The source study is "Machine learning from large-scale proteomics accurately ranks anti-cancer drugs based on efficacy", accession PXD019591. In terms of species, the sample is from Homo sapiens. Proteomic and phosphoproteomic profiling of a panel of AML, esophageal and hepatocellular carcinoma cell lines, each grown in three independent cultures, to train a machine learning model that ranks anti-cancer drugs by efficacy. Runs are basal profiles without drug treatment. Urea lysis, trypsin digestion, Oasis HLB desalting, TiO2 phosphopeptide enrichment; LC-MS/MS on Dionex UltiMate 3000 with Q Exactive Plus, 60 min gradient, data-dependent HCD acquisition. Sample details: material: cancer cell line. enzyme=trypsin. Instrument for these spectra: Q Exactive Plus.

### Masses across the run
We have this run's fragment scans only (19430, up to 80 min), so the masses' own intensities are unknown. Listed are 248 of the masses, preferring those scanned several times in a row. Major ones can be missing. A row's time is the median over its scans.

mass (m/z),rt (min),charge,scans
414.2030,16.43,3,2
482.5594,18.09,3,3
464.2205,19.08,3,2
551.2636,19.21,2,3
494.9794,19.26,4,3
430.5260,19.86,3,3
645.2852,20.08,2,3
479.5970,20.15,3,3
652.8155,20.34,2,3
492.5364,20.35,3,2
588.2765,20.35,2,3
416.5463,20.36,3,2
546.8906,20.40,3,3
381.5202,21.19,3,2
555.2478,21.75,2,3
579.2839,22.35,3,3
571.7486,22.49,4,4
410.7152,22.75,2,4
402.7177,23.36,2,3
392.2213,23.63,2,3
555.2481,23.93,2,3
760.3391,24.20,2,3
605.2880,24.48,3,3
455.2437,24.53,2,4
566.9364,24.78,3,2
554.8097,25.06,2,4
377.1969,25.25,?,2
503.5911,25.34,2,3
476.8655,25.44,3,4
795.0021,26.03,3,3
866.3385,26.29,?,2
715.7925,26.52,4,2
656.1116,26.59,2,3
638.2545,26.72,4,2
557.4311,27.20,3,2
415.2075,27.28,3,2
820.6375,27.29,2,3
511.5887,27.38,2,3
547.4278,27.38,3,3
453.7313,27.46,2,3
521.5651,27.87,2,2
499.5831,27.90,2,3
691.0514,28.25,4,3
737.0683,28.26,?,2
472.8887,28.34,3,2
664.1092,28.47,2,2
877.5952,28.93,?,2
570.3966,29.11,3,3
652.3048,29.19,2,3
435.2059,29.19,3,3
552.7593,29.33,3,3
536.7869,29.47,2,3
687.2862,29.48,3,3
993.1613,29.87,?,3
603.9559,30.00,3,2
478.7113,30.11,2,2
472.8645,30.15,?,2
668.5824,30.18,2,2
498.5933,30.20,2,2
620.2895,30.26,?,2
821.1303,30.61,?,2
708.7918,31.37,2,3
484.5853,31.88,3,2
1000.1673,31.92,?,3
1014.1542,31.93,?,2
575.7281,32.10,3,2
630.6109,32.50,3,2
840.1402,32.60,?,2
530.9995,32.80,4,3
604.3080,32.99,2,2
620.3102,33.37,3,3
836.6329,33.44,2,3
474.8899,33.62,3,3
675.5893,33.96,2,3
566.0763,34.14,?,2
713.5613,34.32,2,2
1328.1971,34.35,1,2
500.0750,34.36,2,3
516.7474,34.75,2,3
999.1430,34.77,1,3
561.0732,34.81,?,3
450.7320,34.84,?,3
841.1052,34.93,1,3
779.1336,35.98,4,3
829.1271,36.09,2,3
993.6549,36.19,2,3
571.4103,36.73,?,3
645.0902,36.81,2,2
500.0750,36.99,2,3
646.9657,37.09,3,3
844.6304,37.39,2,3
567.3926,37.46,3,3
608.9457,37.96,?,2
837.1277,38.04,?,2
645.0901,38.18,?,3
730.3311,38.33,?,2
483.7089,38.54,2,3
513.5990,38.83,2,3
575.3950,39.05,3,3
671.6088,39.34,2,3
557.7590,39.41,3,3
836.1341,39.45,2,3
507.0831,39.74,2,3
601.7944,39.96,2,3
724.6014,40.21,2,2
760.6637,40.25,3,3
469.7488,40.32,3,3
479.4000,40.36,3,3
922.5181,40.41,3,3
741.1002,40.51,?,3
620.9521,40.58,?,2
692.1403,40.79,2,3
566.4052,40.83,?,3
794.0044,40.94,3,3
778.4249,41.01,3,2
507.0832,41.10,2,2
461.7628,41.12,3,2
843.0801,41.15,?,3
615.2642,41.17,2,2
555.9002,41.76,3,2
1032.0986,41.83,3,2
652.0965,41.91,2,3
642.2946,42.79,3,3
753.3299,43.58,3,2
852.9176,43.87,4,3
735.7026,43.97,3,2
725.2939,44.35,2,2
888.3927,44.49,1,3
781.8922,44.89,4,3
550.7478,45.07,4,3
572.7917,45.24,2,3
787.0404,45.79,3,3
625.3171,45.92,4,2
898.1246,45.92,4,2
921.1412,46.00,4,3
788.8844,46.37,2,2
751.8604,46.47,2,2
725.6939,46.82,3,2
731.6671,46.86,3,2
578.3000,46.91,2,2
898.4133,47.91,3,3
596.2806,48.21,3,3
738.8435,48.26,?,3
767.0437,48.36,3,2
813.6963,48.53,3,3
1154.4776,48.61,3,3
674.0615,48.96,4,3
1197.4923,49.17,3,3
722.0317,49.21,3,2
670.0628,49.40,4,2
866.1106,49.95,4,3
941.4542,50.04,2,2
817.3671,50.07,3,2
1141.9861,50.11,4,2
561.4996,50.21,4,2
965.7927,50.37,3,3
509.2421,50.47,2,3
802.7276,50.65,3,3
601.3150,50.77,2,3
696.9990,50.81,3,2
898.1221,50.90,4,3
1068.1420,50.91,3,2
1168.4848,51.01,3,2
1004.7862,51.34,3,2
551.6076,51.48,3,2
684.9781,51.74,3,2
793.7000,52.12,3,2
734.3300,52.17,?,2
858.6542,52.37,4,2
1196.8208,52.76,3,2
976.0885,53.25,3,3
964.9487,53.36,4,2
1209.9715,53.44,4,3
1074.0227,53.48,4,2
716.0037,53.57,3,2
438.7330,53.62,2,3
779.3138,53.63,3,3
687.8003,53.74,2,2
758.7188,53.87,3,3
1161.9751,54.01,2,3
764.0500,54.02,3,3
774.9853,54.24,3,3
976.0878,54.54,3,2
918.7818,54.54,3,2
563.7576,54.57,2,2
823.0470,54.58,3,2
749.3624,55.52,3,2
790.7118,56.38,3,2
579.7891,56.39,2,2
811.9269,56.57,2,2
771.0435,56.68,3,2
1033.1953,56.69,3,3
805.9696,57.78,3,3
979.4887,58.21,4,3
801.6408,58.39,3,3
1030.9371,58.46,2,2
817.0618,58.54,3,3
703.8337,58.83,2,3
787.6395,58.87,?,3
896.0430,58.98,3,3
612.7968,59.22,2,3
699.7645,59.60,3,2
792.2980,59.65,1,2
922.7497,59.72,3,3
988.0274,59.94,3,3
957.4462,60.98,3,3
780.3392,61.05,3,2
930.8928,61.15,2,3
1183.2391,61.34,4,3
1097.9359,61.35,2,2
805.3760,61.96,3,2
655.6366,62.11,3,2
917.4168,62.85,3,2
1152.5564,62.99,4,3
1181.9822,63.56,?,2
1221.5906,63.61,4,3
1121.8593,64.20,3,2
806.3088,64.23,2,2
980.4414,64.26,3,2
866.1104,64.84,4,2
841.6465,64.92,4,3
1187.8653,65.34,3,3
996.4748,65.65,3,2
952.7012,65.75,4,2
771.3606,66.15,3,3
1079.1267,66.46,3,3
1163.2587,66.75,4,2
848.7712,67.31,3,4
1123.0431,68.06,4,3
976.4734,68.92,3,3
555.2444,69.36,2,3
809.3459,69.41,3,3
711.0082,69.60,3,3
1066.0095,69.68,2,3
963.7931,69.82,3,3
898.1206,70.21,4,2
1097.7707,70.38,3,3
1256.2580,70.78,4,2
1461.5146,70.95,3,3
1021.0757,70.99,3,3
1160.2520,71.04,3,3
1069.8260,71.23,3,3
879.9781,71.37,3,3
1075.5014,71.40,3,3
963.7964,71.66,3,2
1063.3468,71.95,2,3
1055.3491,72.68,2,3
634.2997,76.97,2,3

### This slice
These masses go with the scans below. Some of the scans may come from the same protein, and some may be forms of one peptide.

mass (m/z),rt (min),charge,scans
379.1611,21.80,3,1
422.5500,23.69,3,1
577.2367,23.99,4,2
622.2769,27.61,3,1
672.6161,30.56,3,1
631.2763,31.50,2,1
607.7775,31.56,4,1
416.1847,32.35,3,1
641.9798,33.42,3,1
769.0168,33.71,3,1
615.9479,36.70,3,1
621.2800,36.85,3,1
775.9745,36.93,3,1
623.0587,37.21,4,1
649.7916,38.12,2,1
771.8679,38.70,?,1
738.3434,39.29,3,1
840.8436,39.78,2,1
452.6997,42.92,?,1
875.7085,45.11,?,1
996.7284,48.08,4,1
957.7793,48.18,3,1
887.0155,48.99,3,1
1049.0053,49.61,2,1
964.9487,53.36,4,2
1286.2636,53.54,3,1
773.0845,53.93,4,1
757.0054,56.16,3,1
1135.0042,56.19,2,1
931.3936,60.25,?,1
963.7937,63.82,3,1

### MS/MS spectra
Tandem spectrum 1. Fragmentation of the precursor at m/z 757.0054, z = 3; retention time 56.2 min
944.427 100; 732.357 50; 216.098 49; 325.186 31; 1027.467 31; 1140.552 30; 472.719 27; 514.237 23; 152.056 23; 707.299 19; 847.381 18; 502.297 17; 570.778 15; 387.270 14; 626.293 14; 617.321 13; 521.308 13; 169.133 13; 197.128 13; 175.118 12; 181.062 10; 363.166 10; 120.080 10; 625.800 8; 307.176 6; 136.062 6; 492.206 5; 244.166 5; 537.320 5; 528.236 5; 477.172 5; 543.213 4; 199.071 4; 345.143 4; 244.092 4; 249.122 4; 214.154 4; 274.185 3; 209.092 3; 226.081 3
Assignment: SQFTNEPVQLT(+79.97)PDDDDIVR, 99%
Source protein: Protein kinase C iota type (PRKCI, P41743)
Assignments: 175.12 = y1 +R, 274.19 = y2 +V, 387.27 = y3 +I, 502.30 = y4 +D, 617.32 = y5 +D, 732.36 = y6 +D, 847.38 = y7 +D, 944.43 = y8 +P, 472.72 = y8^2, 1027.47 = y17^2, 216.10 = b2 +SQ, 363.17 = b3 +F, 707.30 = b6 +TNE, 514.24 = y9-H3PO4^2, 1140.55 = y10-H3PO4, 570.78 = y10-H3PO4^2, 199.07 = b2-NH3, 169.13 = int PV-CO, 197.13 = int PV, 226.08 = int NE-H2O, 244.09 = int NE, 249.12 = int FT, 325.19 = int PVQ, 345.14 = int TNE, 492.21 = int FTNE, 120.08 = imm(F)

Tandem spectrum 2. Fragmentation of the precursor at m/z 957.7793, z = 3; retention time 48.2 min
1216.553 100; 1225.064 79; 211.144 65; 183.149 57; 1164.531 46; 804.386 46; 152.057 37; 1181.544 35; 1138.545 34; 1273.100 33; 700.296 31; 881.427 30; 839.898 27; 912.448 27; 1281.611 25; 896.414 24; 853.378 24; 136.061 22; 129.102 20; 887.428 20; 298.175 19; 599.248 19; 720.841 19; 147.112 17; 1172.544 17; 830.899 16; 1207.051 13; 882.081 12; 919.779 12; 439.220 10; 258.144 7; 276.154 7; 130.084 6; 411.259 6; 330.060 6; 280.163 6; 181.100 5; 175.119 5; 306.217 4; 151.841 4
Assignment: LPISSS(+79.97)TSNLHVDREQDVITC(+57.02)YEK, 35%; or LPISSSTS(+79.97)NLHVDREQDVITC(+57.02)YEK, 30%; or LPISSST(+79.97)SNLHVDREQDVITC(+57.02)YEK, 20%; or LPISS(+79.97)STSNLHVDREQDVITC(+57.02)YEK, 10%
These differ only in where the modification sits.
Source protein: Tetratricopeptide repeat protein 7B (TTC7B, Q86TV6)
Assignments for the leading candidate: 147.11 = y1 +K, 276.15 = y2 +E, 439.22 = y3 +Y, 599.25 = y4 +C(+57.02), 700.30 = y5 +T, 912.45 = y7 +VI, 720.84 = y11^2, 896.41 = y14^2 +HVD, 211.14 = b2 +LP, 411.26 = b4 +IS, 129.10 = y1-H2O, 130.08 = y1-NH3, 258.14 = y2-H2O, 306.22 = b3-H2O, 183.15 = a2, 280.16 = int PIS-H2O, 298.18 = int PIS

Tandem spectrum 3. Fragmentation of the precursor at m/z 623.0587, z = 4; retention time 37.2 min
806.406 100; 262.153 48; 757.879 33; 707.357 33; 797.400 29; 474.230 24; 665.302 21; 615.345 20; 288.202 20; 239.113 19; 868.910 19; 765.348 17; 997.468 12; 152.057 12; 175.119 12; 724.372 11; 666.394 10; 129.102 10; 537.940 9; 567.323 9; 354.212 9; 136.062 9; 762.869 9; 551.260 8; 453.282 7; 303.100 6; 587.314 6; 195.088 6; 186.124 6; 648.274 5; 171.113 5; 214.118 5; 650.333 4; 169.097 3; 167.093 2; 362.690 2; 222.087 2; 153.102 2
Assignment: KGS(+79.97)VVNVNPTNTRPQSDTPEIR, 99%
Source protein: Mitogen-activated protein kinase kinase kinase kinase 4 (MAP4K4, O95819)
Assignments: 175.12 = y1 +R, 288.20 = y2 +I, 615.35 = y5 +TPE, 650.33 = y11^2, 707.36 = y12^2 +N, 757.88 = y13^2 +T, 806.41 = y14^2 +P, 537.94 = y14^3, 186.12 = b2 +KG, 551.26 = b5 +S(+79.97)VV, 665.30 = b6 +N, 797.40 = y14-H2O^2, 169.10 = b2-NH3, 354.21 = b4-H3PO4, 453.28 = b5-H3PO4, 567.32 = b6-H3PO4, 648.27 = b6-NH3, 666.39 = b7-H3PO4, 214.12 = int VN

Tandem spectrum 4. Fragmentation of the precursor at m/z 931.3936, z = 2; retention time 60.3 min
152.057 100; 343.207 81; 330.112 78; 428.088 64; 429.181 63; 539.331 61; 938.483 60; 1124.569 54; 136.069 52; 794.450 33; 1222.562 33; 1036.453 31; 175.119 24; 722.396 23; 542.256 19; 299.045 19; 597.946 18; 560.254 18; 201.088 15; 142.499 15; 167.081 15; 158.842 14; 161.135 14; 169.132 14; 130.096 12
Assignment: S(+79.97)MEVLSVTDGGS(+79.97)PVPAR, 98%
Source protein: Serine/threonine-protein kinase BRSK2 (BRSK2, Q8IWQ3)
Assignments: 175.12 = y1 +R, 343.21 = y3 +PA, 539.33 = y5 +PV, 1036.45 = y10, 1222.56 = y12 +SV, 299.05 = b2 +S(+79.97)M, 428.09 = b3 +E, 722.40 = y8-H3PO4, 938.48 = y10-H3PO4, 1124.57 = y12-H3PO4, 330.11 = b3-H3PO4, 429.18 = b4-H3PO4, 542.26 = b5-H3PO4

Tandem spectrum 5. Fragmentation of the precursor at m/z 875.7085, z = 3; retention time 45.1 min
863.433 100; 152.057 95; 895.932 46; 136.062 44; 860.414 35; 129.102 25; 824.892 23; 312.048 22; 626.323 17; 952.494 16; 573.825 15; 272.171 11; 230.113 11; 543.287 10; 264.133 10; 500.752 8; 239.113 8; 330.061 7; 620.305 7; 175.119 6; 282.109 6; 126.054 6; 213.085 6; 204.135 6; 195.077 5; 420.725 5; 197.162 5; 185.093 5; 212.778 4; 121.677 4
Assignment: TQS(+79.97)S(+79.97)ASLAASYAAQQHPQAAASYR, 35%; or TQS(+79.97)SAS(+79.97)LAASYAAQQHPQAAASYR, 25%; or TQSS(+79.97)AS(+79.97)LAASYAAQQHPQAAASYR, 20%; or anything else, 20%
These differ only in where the modification sits.
Source protein: RNA-binding protein 14 (RBM14, Q96PK6), if the peptide is right
Assignments for the leading candidate: 175.12 = y1 +R, 863.43 = y8, 500.75 = y9^2 +H, 824.89 = y15^2, 860.41 = y16^2 +A, 895.93 = y17^2 +A, 230.11 = b2 +TQ, 213.09 = b2-NH3

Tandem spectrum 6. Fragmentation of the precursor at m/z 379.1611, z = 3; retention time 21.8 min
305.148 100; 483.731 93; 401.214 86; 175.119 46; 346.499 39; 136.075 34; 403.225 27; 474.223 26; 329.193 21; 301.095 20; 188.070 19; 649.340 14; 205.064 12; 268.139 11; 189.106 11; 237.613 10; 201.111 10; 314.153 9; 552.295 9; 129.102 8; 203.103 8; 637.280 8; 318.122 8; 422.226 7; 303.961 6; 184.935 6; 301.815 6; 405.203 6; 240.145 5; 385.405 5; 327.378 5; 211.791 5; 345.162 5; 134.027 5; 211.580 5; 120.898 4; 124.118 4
Assignment: (-17.03)-QRHS(+79.97)YPER, 95%
Source protein: GTPase-activating protein and VPS9 domain-containing protein 1 (GAPVD1, Q14C86)
Assignments: 175.12 = y1 +R, 401.21 = y3 +PE, 201.11 = y3^2, 268.14 = b2 +(-17.03)-QR, 405.20 = b3 +H, 203.10 = b3^2, 474.22 = b4-H3PO4, 237.61 = b4-H3PO4^2, 637.28 = b5-H3PO4, 240.15 = a2, 346.50 = precursor-H3PO4^3, 136.08 = imm(Y)

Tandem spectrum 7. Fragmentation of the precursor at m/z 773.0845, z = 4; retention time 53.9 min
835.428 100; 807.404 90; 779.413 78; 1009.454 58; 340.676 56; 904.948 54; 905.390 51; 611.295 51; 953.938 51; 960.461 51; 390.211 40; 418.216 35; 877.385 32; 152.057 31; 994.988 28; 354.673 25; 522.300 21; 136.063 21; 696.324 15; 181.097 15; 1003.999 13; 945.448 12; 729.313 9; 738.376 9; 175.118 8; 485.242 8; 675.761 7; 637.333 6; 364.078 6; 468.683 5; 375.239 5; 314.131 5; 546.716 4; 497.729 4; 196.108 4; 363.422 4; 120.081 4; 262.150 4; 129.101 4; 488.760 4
Assignment: RGEAAGS(+79.97)PVPT(+79.97)PPRS(+79.97)PAQEEPTDFLSR, 85%; or anything else, 15%
Source protein: Bcl-2-like protein 12 (BCL2L12, Q9HB09)
Assignments: 175.12 = y1 +R, 262.15 = y2 +S, 375.24 = y3 +L, 522.30 = y4 +F, 637.33 = y5 +D, 738.38 = y6 +T, 835.43 = y7 +P, 418.22 = y7^2, 611.30 = y10^2 +QEE, 953.94 = y16^2, 485.24 = b5, 905.39 = b9, 904.95 = y16-H3PO4^2, 354.67 = b8-H3PO4^2, 807.40 = b9-H3PO4, 877.39 = a9, 314.13 = int PTD, 120.08 = imm(F)

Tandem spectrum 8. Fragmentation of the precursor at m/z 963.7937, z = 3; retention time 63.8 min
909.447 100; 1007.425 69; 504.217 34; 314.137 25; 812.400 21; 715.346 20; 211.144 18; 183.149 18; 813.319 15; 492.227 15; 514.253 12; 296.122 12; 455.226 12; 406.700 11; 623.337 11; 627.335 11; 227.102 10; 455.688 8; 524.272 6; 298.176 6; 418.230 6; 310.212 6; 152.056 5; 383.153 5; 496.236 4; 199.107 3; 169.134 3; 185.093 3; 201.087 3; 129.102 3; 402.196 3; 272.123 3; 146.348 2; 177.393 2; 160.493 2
Assignment: EAEALLQSM(+15.99)GLTPESPIVPPPMS(+79.97)PSSK, 90%
Source protein: Isoform 2B of Cytoplasmic dynein 1 intermediate chain 2 (DYNC1I2, Q13409-2)
Assignments: 418.23 = y4, 813.32 = y7 +PMS(+79.97), 455.69 = y8^2 +P, 1007.43 = y9 +P, 504.22 = y9^2, 201.09 = b2 +EA, 514.25 = b5 +EAL, 627.34 = b6 +L, 129.10 = y1-H2O, 715.35 = y7-H3PO4, 812.40 = y8-H3PO4, 406.70 = y8-H3PO4^2, 909.45 = y9-H3PO4, 455.23 = y9-H3PO4^2, 383.15 = b4-H2O, 496.24 = b5-H2O, 183.15 = int PI-CO, 185.09 = int SP, 199.11 = int TP, 211.14 = int PI, 227.10 = int PE, 272.12 = int AEA, 296.12 = int PES-H2O, 298.18 = int SPI, 310.21 = int PIV, 314.14 = int PES, 524.27 = int PESPI, 623.34 = int PESPIV

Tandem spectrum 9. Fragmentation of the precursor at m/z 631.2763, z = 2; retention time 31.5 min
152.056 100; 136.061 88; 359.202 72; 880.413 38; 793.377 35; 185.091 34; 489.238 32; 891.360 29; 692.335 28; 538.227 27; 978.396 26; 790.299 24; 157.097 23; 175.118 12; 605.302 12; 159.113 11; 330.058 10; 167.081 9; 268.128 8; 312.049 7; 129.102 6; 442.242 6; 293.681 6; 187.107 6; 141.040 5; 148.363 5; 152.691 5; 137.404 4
Assignment: VSPSTSYT(+79.97)PSR, 98%
Source protein: Mini-chromosome maintenance complex-binding protein (MCMBP, Q9BTE3)
Assignments: 175.12 = y1 +R, 359.20 = y3 +PS, 790.30 = y6 +SYT(+79.97), 891.36 = y7 +T, 978.40 = y8 +S, 538.23 = y9^2 +P, 187.11 = b2 +VS, 442.24 = y4-H3PO4, 605.30 = y5-H3PO4, 692.34 = y6-H3PO4, 793.38 = y7-H3PO4, 880.41 = y8-H3PO4, 489.24 = y9-H3PO4^2, 159.11 = a2, 157.10 = int SP-CO, 167.08 = int SP-H2O, 185.09 = int SP

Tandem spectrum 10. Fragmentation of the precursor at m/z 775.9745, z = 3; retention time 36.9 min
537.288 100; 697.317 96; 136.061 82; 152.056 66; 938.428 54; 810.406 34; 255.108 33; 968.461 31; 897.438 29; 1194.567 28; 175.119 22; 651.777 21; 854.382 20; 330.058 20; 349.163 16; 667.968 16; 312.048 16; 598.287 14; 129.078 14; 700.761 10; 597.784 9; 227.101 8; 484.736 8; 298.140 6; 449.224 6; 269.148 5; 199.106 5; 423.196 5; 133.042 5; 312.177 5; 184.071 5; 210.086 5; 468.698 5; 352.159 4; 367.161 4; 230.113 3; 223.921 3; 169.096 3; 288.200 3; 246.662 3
Assignment: AGGS(+79.97)PASYHGS(+79.97)PEASLC(+57.02)PQHR, 85%; or AGGS(+79.97)PAS(+79.97)YHGSPEASLC(+57.02)PQHR, 15%
These differ only in where the modification sits.
Source protein: Epsin-2 (EPN2, O95208)
Assignments for the leading candidate: 175.12 = y1 +R, 312.18 = y2 +H, 537.29 = y4 +PQ, 269.15 = y4^2, 697.32 = y5 +C(+57.02), 349.16 = y5^2, 810.41 = y6 +L, 897.44 = y7 +S, 449.22 = y7^2, 968.46 = y8 +A, 484.74 = y8^2, 1194.57 = y10 +PE, 597.78 = y10^2, 854.38 = y15-H3PO4^2, 938.43 = y17-H3PO4^2, 255.11 = b4-H3PO4, 352.16 = b5-H3PO4, 423.20 = b6-H3PO4, 169.10 = int PA, 199.11 = int PE-CO, 227.10 = int PE, 298.14 = int PEA, 133.04 = imm(C(cam))

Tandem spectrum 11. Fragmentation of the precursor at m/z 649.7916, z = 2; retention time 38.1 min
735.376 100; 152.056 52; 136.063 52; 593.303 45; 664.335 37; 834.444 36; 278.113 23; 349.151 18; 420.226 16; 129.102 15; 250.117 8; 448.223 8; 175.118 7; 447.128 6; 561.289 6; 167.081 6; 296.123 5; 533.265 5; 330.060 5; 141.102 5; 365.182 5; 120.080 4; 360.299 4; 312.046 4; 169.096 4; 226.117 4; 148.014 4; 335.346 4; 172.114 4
Assignment: ES(+79.97)PAVAAPAYSR, 99%
Source protein: Heat shock protein beta-1 (HSPB1, P04792)
Assignments: 175.12 = y1 +R, 593.30 = y5, 664.34 = y6 +A, 735.38 = y7 +A, 834.44 = y8 +V, 296.12 = b3-H3PO4, 447.13 = b4-H2O, 141.10 = int PA-CO, 169.10 = int PA

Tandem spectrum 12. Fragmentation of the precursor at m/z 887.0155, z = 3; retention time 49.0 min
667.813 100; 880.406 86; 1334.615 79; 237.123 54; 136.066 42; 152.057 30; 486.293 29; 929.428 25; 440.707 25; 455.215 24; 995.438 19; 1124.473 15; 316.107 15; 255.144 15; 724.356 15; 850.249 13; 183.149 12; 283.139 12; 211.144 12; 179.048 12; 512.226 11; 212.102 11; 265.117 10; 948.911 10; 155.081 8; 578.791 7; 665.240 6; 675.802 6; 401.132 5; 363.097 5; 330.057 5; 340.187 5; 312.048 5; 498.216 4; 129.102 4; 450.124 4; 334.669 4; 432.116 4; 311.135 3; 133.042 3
Assignment: TYS(+79.97)DTDSC(+57.02)SDIPLEDPDRPVHC(+57.02), 70%; or TYSDT(+79.97)DSC(+57.02)SDIPLEDPDRPVHC(+57.02), 20%; or T(+79.97)YSDTDSC(+57.02)SDIPLEDPDRPVHC(+57.02), 5%
These differ only in where the modification sits.
Source protein: Pleckstrin homology domain-containing family A member 3 (PLEKHA3, Q9HB20)
Assignments for the leading candidate: 179.05 = y1 +C(+57.02), 316.11 = y2 +H, 512.23 = y4 +PV, 334.67 = y5^2 +R, 880.41 = y7 +PD, 440.71 = y7^2, 995.44 = y8 +D, 498.22 = y8^2, 1124.47 = y9 +E, 1334.62 = y11 +PL, 667.81 = y11^2, 724.36 = y12^2 +I, 948.91 = y16^2, 265.12 = b2 +TY, 432.12 = b3 +S(+79.97), 850.25 = b7, 665.24 = b6-H3PO4, 237.12 = a2, 183.15 = int IP-CO, 211.14 = int IP, 340.19 = int PLE, 363.10 = int DSC(+57.02), 450.12 = int DSC(+57.02)S, 455.22 = int PLED, 133.04 = imm(C(cam))

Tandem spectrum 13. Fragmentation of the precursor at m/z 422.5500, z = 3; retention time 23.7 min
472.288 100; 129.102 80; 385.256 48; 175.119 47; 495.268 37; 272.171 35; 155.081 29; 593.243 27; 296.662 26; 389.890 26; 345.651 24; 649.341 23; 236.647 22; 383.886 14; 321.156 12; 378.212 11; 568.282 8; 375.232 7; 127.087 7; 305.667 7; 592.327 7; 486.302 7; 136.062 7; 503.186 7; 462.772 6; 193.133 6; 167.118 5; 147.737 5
Assignment: no confident match

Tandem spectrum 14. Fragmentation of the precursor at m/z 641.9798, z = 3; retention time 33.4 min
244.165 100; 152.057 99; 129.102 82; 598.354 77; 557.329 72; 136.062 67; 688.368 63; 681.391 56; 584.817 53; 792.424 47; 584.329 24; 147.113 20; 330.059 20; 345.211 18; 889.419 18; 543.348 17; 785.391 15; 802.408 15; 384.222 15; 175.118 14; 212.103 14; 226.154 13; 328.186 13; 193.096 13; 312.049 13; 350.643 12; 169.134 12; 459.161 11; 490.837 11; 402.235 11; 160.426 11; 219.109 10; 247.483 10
Assignment: KTEVVMNSQQT(+79.97)PVGTPK, 98%
Source protein: Paralemmin-1 (PALM, O75781)
Assignments: 147.11 = y1 +K, 244.17 = y2 +P, 345.21 = y3 +T, 402.24 = y4 +G, 598.35 = y6 +PV, 557.33 = b5, 688.37 = b6 +M, 802.41 = b7 +N, 889.42 = b16^2, 129.10 = y1-H2O, 226.15 = y2-H2O, 328.19 = y3-NH3, 384.22 = y4-H2O, 681.39 = y7-H3PO4, 785.39 = b7-NH3

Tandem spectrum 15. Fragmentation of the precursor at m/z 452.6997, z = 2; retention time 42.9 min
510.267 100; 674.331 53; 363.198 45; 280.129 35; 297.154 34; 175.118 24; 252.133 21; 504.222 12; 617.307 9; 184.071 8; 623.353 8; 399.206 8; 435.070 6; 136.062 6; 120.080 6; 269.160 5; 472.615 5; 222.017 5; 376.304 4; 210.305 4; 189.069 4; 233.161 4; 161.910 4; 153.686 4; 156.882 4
Assignment: S(+79.97)NLFTSR, 65%; or S(+79.97)NIFTSR, 35%
The I/L forms fit the peaks equally well.
Source protein: Arf-GAP with GTPase, ANK repeat and PH domain-containing protein 1 (AGAP1, Q9UPQ3) (or a close relative)
Assignments for the leading candidate: 175.12 = y1 +R, 363.20 = y3 +TS, 510.27 = y4 +F, 623.35 = y5 +L, 184.07 = b2-H3PO4, 297.15 = b3-H3PO4, 120.08 = imm(F)

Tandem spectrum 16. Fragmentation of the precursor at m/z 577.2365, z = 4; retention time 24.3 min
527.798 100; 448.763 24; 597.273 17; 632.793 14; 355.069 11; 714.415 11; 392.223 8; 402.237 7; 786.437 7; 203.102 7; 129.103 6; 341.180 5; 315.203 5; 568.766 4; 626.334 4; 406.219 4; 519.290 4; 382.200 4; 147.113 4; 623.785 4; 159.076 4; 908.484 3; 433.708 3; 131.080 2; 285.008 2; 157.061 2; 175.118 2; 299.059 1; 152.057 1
Assignment: DS(+79.97)STM(+15.99)SHTVAGGGSGDHSHQVR, 25%; or DSSTM(+15.99)S(+79.97)HTVAGGGSGDHSHQVR, 25%; or DSS(+79.97)TM(+15.99)SHTVAGGGSGDHSHQVR, 20%; or DSST(+79.97)M(+15.99)SHTVAGGGSGDHSHQVR, 10%; or anything else, 20%
These differ only in where the modification sits.
Source protein: Protein kinase C iota type (PRKCI, P41743), if the peptide is right
Assignments for the leading candidate: 175.12 = y1 +R, 626.33 = y5, 382.20 = y6^2 +H, 568.77 = y11^2, 597.27 = y12^2 +G, 632.79 = y13^2 +A, 623.79 = y13-H2O^2

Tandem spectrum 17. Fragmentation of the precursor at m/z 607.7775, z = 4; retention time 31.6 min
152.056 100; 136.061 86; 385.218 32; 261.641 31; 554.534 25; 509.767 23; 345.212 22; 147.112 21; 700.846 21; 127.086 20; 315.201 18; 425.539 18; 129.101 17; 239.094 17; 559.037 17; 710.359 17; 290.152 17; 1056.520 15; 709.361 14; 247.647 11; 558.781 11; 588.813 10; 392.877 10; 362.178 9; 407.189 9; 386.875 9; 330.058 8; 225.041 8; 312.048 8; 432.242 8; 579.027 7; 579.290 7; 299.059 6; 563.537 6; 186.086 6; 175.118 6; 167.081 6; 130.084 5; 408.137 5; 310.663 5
Assignment: RVEHGSGLTRT(+79.97)PS(+79.97)SEEISPTK, 30%; or RVEHGSGLTRT(+79.97)PSS(+79.97)EEISPTK, 20%; or RVEHGSGLT(+79.97)RTPS(+79.97)SEEISPTK, 15%; or RVEHGSGLT(+79.97)RTPSS(+79.97)EEISPTK, 10%; or anything else, 25%
These differ only in where the modification sits.
Source protein: RalA-binding protein 1 (RALBP1, Q15311), if the peptide is right
Assignments for the leading candidate: 147.11 = y1 +K, 345.21 = y3 +PT, 432.24 = y4 +S, 385.22 = b3 +RVE, 261.64 = b4^2 +H, 579.29 = b5 +G, 290.15 = b5^2, 362.18 = b7^2 +SG, 425.54 = b11^3, 129.10 = y1-H2O, 130.08 = y1-NH3, 1056.52 = y10-H3PO4, 588.81 = b11-H3PO4^2

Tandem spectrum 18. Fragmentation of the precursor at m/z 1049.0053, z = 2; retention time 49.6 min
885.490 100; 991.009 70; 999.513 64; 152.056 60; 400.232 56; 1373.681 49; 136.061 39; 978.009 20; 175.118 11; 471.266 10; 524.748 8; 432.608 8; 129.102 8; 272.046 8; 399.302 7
Assignment: KTS(+79.97)LDVSNSAEPGFLAPGAR, 45%; or KT(+79.97)SLDVSNSAEPGFLAPGAR, 40%; or anything else, 15%
These differ only in where the modification sits.
Source protein: Neuron navigator 1 (NAV1, Q8NEY1)
Assignments for the leading candidate: 175.12 = y1 +R, 400.23 = y4 +PGA, 471.27 = y5 +A, 885.49 = y9, 1373.68 = y14

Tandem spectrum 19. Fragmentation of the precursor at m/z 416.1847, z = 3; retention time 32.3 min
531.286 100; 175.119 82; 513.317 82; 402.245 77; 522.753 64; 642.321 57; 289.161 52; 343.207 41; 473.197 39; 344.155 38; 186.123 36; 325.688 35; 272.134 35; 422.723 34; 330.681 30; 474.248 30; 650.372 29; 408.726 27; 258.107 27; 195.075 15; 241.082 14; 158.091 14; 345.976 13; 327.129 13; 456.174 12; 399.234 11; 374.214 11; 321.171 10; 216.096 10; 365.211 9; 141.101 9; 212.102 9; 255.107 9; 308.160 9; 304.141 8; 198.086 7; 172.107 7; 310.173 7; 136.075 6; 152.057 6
Assignment: SNMS(+79.97)PHGLPAR, 99%
Source protein: Metastasis-associated protein MTA1 (MTA1, Q13330)
Assignments: 175.12 = y1 +R, 343.21 = y3 +PA, 172.11 = y3^2, 513.32 = y5 +GL, 650.37 = y6 +H, 325.69 = y6^2, 374.21 = y7^2 +P, 158.09 = y1-NH3, 408.73 = y8-H3PO4^2, 474.25 = y9-H3PO4^2

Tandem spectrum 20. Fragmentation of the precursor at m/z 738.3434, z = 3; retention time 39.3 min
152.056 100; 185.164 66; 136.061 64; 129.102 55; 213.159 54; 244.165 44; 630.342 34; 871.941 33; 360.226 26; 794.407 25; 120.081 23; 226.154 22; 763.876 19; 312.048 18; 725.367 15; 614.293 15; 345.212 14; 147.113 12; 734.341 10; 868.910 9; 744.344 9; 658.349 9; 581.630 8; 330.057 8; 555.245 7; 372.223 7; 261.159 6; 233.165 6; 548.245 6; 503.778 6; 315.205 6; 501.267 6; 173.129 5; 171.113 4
Assignment: not identified

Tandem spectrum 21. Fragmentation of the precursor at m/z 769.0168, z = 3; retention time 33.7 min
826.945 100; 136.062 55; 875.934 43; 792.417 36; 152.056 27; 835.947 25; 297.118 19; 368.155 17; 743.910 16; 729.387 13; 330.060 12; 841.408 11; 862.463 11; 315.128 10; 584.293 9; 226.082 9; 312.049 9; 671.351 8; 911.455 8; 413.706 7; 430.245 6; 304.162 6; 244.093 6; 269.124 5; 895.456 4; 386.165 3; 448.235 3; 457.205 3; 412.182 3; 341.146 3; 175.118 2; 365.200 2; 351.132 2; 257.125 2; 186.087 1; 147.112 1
Assignment: ENAAAPS(+79.97)PVRAPAPS(+79.97)PAKEER, 90%
Source protein: Paralemmin-1 (PALM, O75781)
Assignments: 175.12 = y1 +R, 304.16 = y2 +E, 729.39 = y6, 365.20 = y6^2, 244.09 = b2 +EN, 315.13 = b3 +A, 386.17 = b4 +A, 457.21 = b5 +A, 895.46 = y8-H3PO4, 448.24 = y8-H3PO4^2, 743.91 = y14-H3PO4^2, 875.93 = y16-H3PO4^2, 911.46 = y17-H3PO4^2, 226.08 = b2-H2O, 297.12 = b3-H2O, 368.16 = b4-H2O, 257.13 = int NAA

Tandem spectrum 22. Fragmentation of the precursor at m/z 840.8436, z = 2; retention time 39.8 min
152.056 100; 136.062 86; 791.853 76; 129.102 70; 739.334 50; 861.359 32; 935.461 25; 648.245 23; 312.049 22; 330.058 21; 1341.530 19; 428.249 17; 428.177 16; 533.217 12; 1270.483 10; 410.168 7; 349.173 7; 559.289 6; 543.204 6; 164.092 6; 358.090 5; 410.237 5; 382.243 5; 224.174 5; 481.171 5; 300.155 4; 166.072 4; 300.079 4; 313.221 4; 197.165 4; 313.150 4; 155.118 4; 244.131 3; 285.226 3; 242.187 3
Assignment: KLADMYGGVDS(+79.97)DKDS, 99%
Source protein: Cadherin-6 (CDH6, P55285)
Assignments: 349.17 = y3 +KDS, 242.19 = b2 +KL, 313.22 = b3 +A, 428.25 = b4 +D, 559.29 = b5 +M, 935.46 = b9, 533.22 = y5-H3PO4, 648.25 = y6-H3PO4, 861.36 = y9-H3PO4, 1270.48 = y12-H3PO4, 1341.53 = y13-H3PO4, 224.17 = b2-H2O, 410.24 = b4-H2O, 739.33 = b14-H3PO4^2, 285.23 = a3, 791.85 = precursor-H3PO4^2, 300.16 = int LAD, 481.17 = int ADMY

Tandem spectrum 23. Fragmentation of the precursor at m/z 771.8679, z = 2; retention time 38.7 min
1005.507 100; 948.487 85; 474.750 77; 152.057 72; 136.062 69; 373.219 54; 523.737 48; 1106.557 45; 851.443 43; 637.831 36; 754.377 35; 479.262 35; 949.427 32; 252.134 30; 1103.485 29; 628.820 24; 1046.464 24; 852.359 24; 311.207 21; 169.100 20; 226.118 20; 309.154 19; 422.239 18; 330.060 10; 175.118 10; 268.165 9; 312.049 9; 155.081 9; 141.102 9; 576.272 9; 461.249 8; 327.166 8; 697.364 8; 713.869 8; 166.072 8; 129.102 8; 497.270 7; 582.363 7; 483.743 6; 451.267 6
Assignment: LGPATGPPGPSAS(+79.97)PTR, 80%; or LGPATGPPGPS(+79.97)ASPTR, 15%
These differ only in where the modification sits.
Source protein: Palmitoyltransferase ZDHHC8 (ZDHHC8, Q9ULC8)
Assignments for the leading candidate: 175.12 = y1 +R, 373.22 = y3 +PT, 852.36 = y8, 1046.46 = y10 +PP, 523.74 = y10^2, 1103.49 = y11 +G, 268.17 = b3 +LGP, 497.27 = b6 +ATG, 697.36 = y7-H3PO4, 754.38 = y8-H3PO4, 948.49 = y10-H3PO4, 474.75 = y10-H3PO4^2, 1005.51 = y11-H3PO4, 1106.56 = y12-H3PO4, 637.83 = y14-H3PO4^2, 422.24 = b5-H2O, 479.26 = b6-H2O, 155.08 = int GP, 226.12 = int GPA, 252.13 = int GPP, 309.15 = int GPPG, 327.17 = int GPAT

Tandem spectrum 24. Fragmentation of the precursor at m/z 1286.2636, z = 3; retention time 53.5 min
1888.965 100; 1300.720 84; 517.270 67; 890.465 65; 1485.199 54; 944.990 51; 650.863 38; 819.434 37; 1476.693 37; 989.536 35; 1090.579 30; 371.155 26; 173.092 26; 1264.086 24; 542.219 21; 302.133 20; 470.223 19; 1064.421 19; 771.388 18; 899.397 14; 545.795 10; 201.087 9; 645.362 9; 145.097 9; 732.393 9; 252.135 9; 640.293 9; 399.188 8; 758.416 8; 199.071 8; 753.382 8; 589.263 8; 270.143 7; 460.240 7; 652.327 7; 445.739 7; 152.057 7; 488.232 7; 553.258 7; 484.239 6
Assignment: TAESVTSLPSQNNGTTS(+79.97)PDPFESQPLTVASSKPSSAR picked at isotope +1, 45%; or TAESVTSLPSQNN(+0.98)GT(+79.97)TSPDPFESQPLTVASSKPSSAR, 30%; or TAESVTSLPSQNNGTT(+79.97)SPDPFESQPLTVASSKPSSAR picked at isotope +1, 5%; or anything else, 20%
Source protein: Epsin-2 (EPN2, O95208), if the peptide is right
Assignments for the leading candidate: 517.27 = y5, 645.36 = y6 +K, 732.39 = y7 +S, 819.43 = y8 +S, 890.47 = y9 +A, 445.74 = y9^2, 989.54 = y10 +V, 1090.58 = y11 +T, 545.80 = y11^2, 1300.72 = y13 +PL, 650.86 = y13^2, 758.42 = y15^2 +SQ, 1888.97 = y18 +PFE, 944.99 = y18^2, 1264.09 = y24^2, 173.09 = b2 +TA, 302.13 = b3 +E, 488.23 = b5 +SV, 1485.20 = y29-H3PO4^2, 371.16 = b4-H2O, 470.22 = b5-H2O, 771.39 = b8-H2O, 145.10 = a2, 460.24 = a5, 201.09 = int AE, 589.26 = int PFESQ

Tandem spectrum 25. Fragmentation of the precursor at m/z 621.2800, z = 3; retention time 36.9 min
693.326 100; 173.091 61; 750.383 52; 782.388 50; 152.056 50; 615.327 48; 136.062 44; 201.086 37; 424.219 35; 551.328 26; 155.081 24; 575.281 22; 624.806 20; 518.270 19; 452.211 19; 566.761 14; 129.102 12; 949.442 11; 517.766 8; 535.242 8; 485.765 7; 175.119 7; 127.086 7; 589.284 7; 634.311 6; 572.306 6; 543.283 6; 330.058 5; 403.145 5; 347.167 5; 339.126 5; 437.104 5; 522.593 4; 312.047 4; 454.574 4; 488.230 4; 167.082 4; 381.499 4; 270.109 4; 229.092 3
Assignment: AESDLVDGRHS(+79.97)PPM(+15.99)VR, 99%
Source protein: Phosphoribosyl pyrophosphate synthase-associated protein 2 (PRPSAP2, O60256)
Assignments: 175.12 = y1 +R, 518.27 = y4 +PM(+15.99)V, 615.33 = y5 +P, 566.76 = y9^2, 201.09 = b2 +AE, 403.15 = b4 +SD, 551.33 = y5-CH4SO, 517.77 = y9-H3PO4^2, 575.28 = y10-H3PO4^2, 782.39 = y14-H3PO4^2, 270.11 = b3-H2O, 173.09 = a2

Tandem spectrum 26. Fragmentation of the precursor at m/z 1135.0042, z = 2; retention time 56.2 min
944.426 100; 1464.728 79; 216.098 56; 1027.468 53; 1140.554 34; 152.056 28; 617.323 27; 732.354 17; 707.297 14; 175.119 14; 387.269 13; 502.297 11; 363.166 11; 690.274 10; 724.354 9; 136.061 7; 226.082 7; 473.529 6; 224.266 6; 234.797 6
The same neutral mass as scan 1, in a different charge state and at about the same time. The peaks in common include that scan's b3, b6, y1, y3, y4, y5, y6 and y8.
Assignment: SQFTNEPVQLT(+79.97)PDDDDIVR, 99%
Source protein: Protein kinase C iota type (PRKCI, P41743)
Assignments: 175.12 = y1 +R, 387.27 = y3 +IV, 502.30 = y4 +D, 617.32 = y5 +D, 732.35 = y6 +D, 944.43 = y8 +PD, 216.10 = b2 +SQ, 363.17 = b3 +F, 707.30 = b6 +TNE, 1140.55 = y10-H3PO4, 1464.73 = y13-H3PO4, 690.27 = b6-NH3

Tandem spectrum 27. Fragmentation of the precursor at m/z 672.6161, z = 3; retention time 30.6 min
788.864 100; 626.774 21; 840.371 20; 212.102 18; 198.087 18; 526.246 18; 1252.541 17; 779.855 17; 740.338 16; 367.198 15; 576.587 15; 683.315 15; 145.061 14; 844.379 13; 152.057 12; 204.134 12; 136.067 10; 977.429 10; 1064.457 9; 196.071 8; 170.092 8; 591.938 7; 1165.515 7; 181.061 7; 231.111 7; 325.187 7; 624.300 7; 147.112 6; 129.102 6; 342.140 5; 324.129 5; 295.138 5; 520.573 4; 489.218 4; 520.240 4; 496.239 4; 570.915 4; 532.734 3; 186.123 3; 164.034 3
Assignment: GSS(+79.97)QPNLSTSHSEQEYGK, 85%; or GS(+79.97)SQPNLSTSHSEQEYGK, 15%
These differ only in where the modification sits.
Source protein: Epsin-2 (EPN2, O95208)
Assignments for the leading candidate: 147.11 = y1 +K, 204.13 = y2 +G, 367.20 = y3 +Y, 496.24 = y4 +E, 624.30 = y5 +Q, 840.37 = y7 +SE, 977.43 = y8 +H, 489.22 = y8^2, 1064.46 = y9 +S, 532.73 = y9^2, 1165.52 = y10 +T, 1252.54 = y11 +S, 626.77 = y11^2, 683.32 = y12^2 +L, 740.34 = y13^2 +N, 788.86 = y14^2 +P, 145.06 = b2 +GS, 129.10 = y1-H2O, 186.12 = y2-H2O, 779.86 = y14-H2O^2, 844.38 = y15-NH3^2, 342.14 = b4-H3PO4, 212.10 = int PN, 325.19 = int PNL

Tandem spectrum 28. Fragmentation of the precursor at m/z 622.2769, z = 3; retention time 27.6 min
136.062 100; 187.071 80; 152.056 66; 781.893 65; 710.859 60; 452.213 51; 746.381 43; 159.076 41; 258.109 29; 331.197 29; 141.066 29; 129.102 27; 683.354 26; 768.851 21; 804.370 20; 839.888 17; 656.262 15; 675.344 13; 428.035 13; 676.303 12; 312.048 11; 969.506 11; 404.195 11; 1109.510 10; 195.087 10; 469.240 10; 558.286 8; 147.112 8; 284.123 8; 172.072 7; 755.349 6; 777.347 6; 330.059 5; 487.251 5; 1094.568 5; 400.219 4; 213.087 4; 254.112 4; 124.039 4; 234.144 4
Assignment: GEAASAQPLGQGPSSGQS(+79.97)R, 20%; or GEAASAQPLGQGPSS(+79.97)GQSR, 10%; or GEAASAQPLGQGPS(+79.97)SGQSR, 5%; or anything else, 65%
These differ only in where the modification sits.
Source protein: Isoform 3 of Alpha-N-acetylgalactosaminide alpha-2,6-sialyltransferase 6 (ST6GALNAC6, Q969X2-3), if the peptide is right
Assignments for the leading candidate: 768.85 = y15^2, 804.37 = y16^2 +A, 839.89 = y17^2 +A, 187.07 = b2 +GE, 258.11 = b3 +A, 159.08 = a2

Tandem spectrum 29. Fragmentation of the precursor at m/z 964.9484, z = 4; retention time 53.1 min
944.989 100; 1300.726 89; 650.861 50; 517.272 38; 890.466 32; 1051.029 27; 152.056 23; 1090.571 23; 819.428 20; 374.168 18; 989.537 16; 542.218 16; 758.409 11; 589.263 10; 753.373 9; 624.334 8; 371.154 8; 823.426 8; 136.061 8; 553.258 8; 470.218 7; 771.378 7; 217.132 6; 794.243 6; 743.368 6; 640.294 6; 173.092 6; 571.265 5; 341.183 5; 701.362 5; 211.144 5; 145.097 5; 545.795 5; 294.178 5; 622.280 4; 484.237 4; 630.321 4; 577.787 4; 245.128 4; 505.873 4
Assignment: TAES(+79.97)VTSLPSQNN(+0.98)GTTSPDPFESQPLTVASSKPSSAR, 70%; or TAES(+79.97)VTSLPSQN(+0.98)NGTTSPDPFESQPLTVASSKPSSAR, 15%; or anything else, 15%
Source protein: Epsin-2 (EPN2, O95208), if the peptide is right
Assignments for the leading candidate: 517.27 = y5, 819.43 = y8 +SSK, 890.47 = y9 +A, 989.54 = y10 +V, 545.80 = y11^2 +T, 1300.73 = y13 +PL, 650.86 = y13^2, 758.41 = y15^2 +SQ, 944.99 = y18^2 +PFE, 1051.03 = y20^2 +PD, 173.09 = b2 +TA, 371.15 = b4-H3PO4, 470.22 = b5-H3PO4, 145.10 = a2, 211.14 = int LP, 217.13 = int PF-CO, 245.13 = int PF, 374.17 = int PFE, 542.22 = int PSQNN(+0.98), 589.26 = int PFESQ

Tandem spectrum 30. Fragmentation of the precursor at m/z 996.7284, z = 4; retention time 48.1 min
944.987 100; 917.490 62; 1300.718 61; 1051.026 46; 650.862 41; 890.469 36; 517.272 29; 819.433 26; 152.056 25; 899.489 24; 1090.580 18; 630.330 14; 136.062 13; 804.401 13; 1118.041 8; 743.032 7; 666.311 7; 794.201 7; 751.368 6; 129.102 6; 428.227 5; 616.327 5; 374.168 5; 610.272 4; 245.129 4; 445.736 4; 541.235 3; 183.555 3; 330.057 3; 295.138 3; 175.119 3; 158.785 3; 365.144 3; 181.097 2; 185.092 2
Assignment: KTAESVTSLPSQNNGTTS(+79.97)PDPFESQPLTVASSKPSSAR, 55%; or KTAESVTSLPS(+79.97)QNNGTTSPDPFESQPLTVASSKPSSAR, 15%; or KTAESVTSLPSQNNGT(+79.97)TSPDPFESQPLTVASSKPSSAR, 10%; or KTAESVTSLPSQNNGTT(+79.97)SPDPFESQPLTVASSKPSSAR, 5%
These differ only in where the modification sits.
Source protein: Epsin-2 (EPN2, O95208)
Assignments for the leading candidate: 175.12 = y1 +R, 517.27 = y5, 819.43 = y8 +SSK, 890.47 = y9 +A, 445.74 = y9^2, 1090.58 = y11 +TV, 1300.72 = y13 +PL, 650.86 = y13^2, 944.99 = y18^2, 630.33 = y18^3, 1051.03 = y20^2 +PD, 616.33 = b6, 804.40 = b8 +TS, 917.49 = b9 +L, 899.49 = b9-H2O, 185.09 = int PS, 245.13 = int PF, 374.17 = int PFE, 541.24 = int PSQNN

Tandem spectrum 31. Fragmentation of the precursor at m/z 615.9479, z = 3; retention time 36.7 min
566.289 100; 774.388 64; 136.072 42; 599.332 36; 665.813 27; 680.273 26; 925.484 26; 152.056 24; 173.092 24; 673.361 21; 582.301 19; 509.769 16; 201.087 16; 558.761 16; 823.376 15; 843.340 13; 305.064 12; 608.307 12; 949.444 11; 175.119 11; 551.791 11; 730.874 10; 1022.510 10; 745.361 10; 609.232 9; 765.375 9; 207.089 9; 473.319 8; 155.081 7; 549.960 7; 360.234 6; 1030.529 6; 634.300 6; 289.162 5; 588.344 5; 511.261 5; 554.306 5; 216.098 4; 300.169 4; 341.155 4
Against scan 25, this peptide measures about 16.00 Da lighter. Recurring here: scan 25's b2 and y1. Moved by the same mass, divided by the ion's charge: that scan's y5 to 599.33, y9^2 to 558.76.
Assignment: AESDLVDGRHS(+79.97)PPMVR, 90%
Source protein: Phosphoribosyl pyrophosphate synthase-associated protein 2 (PRPSAP2, O60256)
Assignments: 175.12 = y1 +R, 599.33 = y5, 300.17 = y5^2, 558.76 = y9^2, 665.81 = y11^2 +VD, 823.38 = y14^2 +SDL, 201.09 = b2 +AE, 582.30 = y5-NH3, 509.77 = y9-H3PO4^2, 673.36 = y12-H3PO4^2, 730.87 = y13-H3PO4^2, 774.39 = y14-H3PO4^2, 173.09 = a2, 305.06 = int HS(+79.97)

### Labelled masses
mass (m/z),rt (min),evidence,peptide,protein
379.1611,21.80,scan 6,(-17.03)-QRHS(+79.97)YPER,GAPVD1
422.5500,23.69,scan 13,unassigned,-
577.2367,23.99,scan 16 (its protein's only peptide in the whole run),DS(+79.97)STM(+15.99)SHTVAGGGSGDHSHQVR (only a guess),"PRKCI, if the peptide is right (rests on one peptide)"
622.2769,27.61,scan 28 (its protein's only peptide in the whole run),GEAASAQPLGQGPSSGQS(+79.97)R (only a guess),"ST6GALNAC6, if the peptide is right (rests on one peptide)"
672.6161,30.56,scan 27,GSS(+79.97)QPNLSTSHSEQEYGK (site uncertain),EPN2
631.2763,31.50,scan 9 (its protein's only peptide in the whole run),VSPSTSYT(+79.97)PSR,MCMBP (rests on one peptide)
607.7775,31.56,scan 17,RVEHGSGLTRT(+79.97)PS(+79.97)SEEISPTK (only a guess),"RALBP1, if the peptide is right"
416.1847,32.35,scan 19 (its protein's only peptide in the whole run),SNMS(+79.97)PHGLPAR,MTA1 (rests on one peptide)
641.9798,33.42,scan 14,KTEVVMNSQQT(+79.97)PVGTPK,PALM
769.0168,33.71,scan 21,ENAAAPS(+79.97)PVRAPAPS(+79.97)PAKEER,PALM
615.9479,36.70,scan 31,AESDLVDGRHS(+79.97)PPMVR,PRPSAP2
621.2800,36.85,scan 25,AESDLVDGRHS(+79.97)PPM(+15.99)VR,PRPSAP2
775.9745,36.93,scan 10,AGGS(+79.97)PASYHGS(+79.97)PEASLC(+57.02)PQHR (site uncertain),EPN2
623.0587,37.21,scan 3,KGS(+79.97)VVNVNPTNTRPQSDTPEIR,MAP4K4
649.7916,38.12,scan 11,ES(+79.97)PAVAAPAYSR,HSPB1
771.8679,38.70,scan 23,LGPATGPPGPSAS(+79.97)PTR (site uncertain),ZDHHC8
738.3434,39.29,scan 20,unassigned,-
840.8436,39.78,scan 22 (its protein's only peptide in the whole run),KLADMYGGVDS(+79.97)DKDS,CDH6 (rests on one peptide)
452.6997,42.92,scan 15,S(+79.97)NLFTSR (I or L uncertain),AGAP1 (or a close relative)
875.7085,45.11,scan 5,TQS(+79.97)S(+79.97)ASLAASYAAQQHPQAAASYR (only a guess),"RBM14, if the peptide is right"
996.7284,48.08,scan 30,KTAESVTSLPSQNNGTTS(+79.97)PDPFESQPLTVASSKPSSAR (site uncertain),EPN2
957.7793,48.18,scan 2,LPISSS(+79.97)TSNLHVDREQDVITC(+57.02)YEK (site uncertain),TTC7B
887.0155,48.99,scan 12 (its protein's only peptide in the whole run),TYS(+79.97)DTDSC(+57.02)SDIPLEDPDRPVHC(+57.02) (site uncertain),PLEKHA3 (rests on one peptide)
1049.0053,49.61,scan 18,KTS(+79.97)LDVSNSAEPGFLAPGAR (site uncertain),NAV1
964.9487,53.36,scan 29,TAES(+79.97)VTSLPSQNN(+0.98)GTTSPDPFESQPLTVASSKPSSAR (uncertain),"EPN2, if the peptide is right"
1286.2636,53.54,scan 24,TAESVTSLPSQNNGTTS(+79.97)PDPFESQPLTVASSKPSSAR picked at isotope +1 (only a guess),"EPN2, if the peptide is right"
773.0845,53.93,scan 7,RGEAAGS(+79.97)PVPT(+79.97)PPRS(+79.97)PAQEEPTDFLSR,BCL2L12
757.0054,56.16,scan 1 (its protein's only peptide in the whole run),SQFTNEPVQLT(+79.97)PDDDDIVR,PRKCI (rests on one peptide)
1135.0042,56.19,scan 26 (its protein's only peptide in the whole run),SQFTNEPVQLT(+79.97)PDDDDIVR,PRKCI (rests on one peptide)
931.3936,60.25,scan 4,S(+79.97)MEVLSVTDGGS(+79.97)PVPAR,BRSK2
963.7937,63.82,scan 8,EAEALLQSM(+15.99)GLTPESPIVPPPMS(+79.97)PSSK,DYNC1I2

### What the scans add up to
- Scans 10, 27 and 30: 3 peptides of Epsin-2 (EPN2, O95208). These scans cover residues 171-209 and 469-506 of its 641 residues. Scans 24 and 29 may belong here too.
- Scans 14 and 21: 2 peptides of Paralemmin-1 (PALM, O75781). These scans cover residues 110-147 of its 387 residues.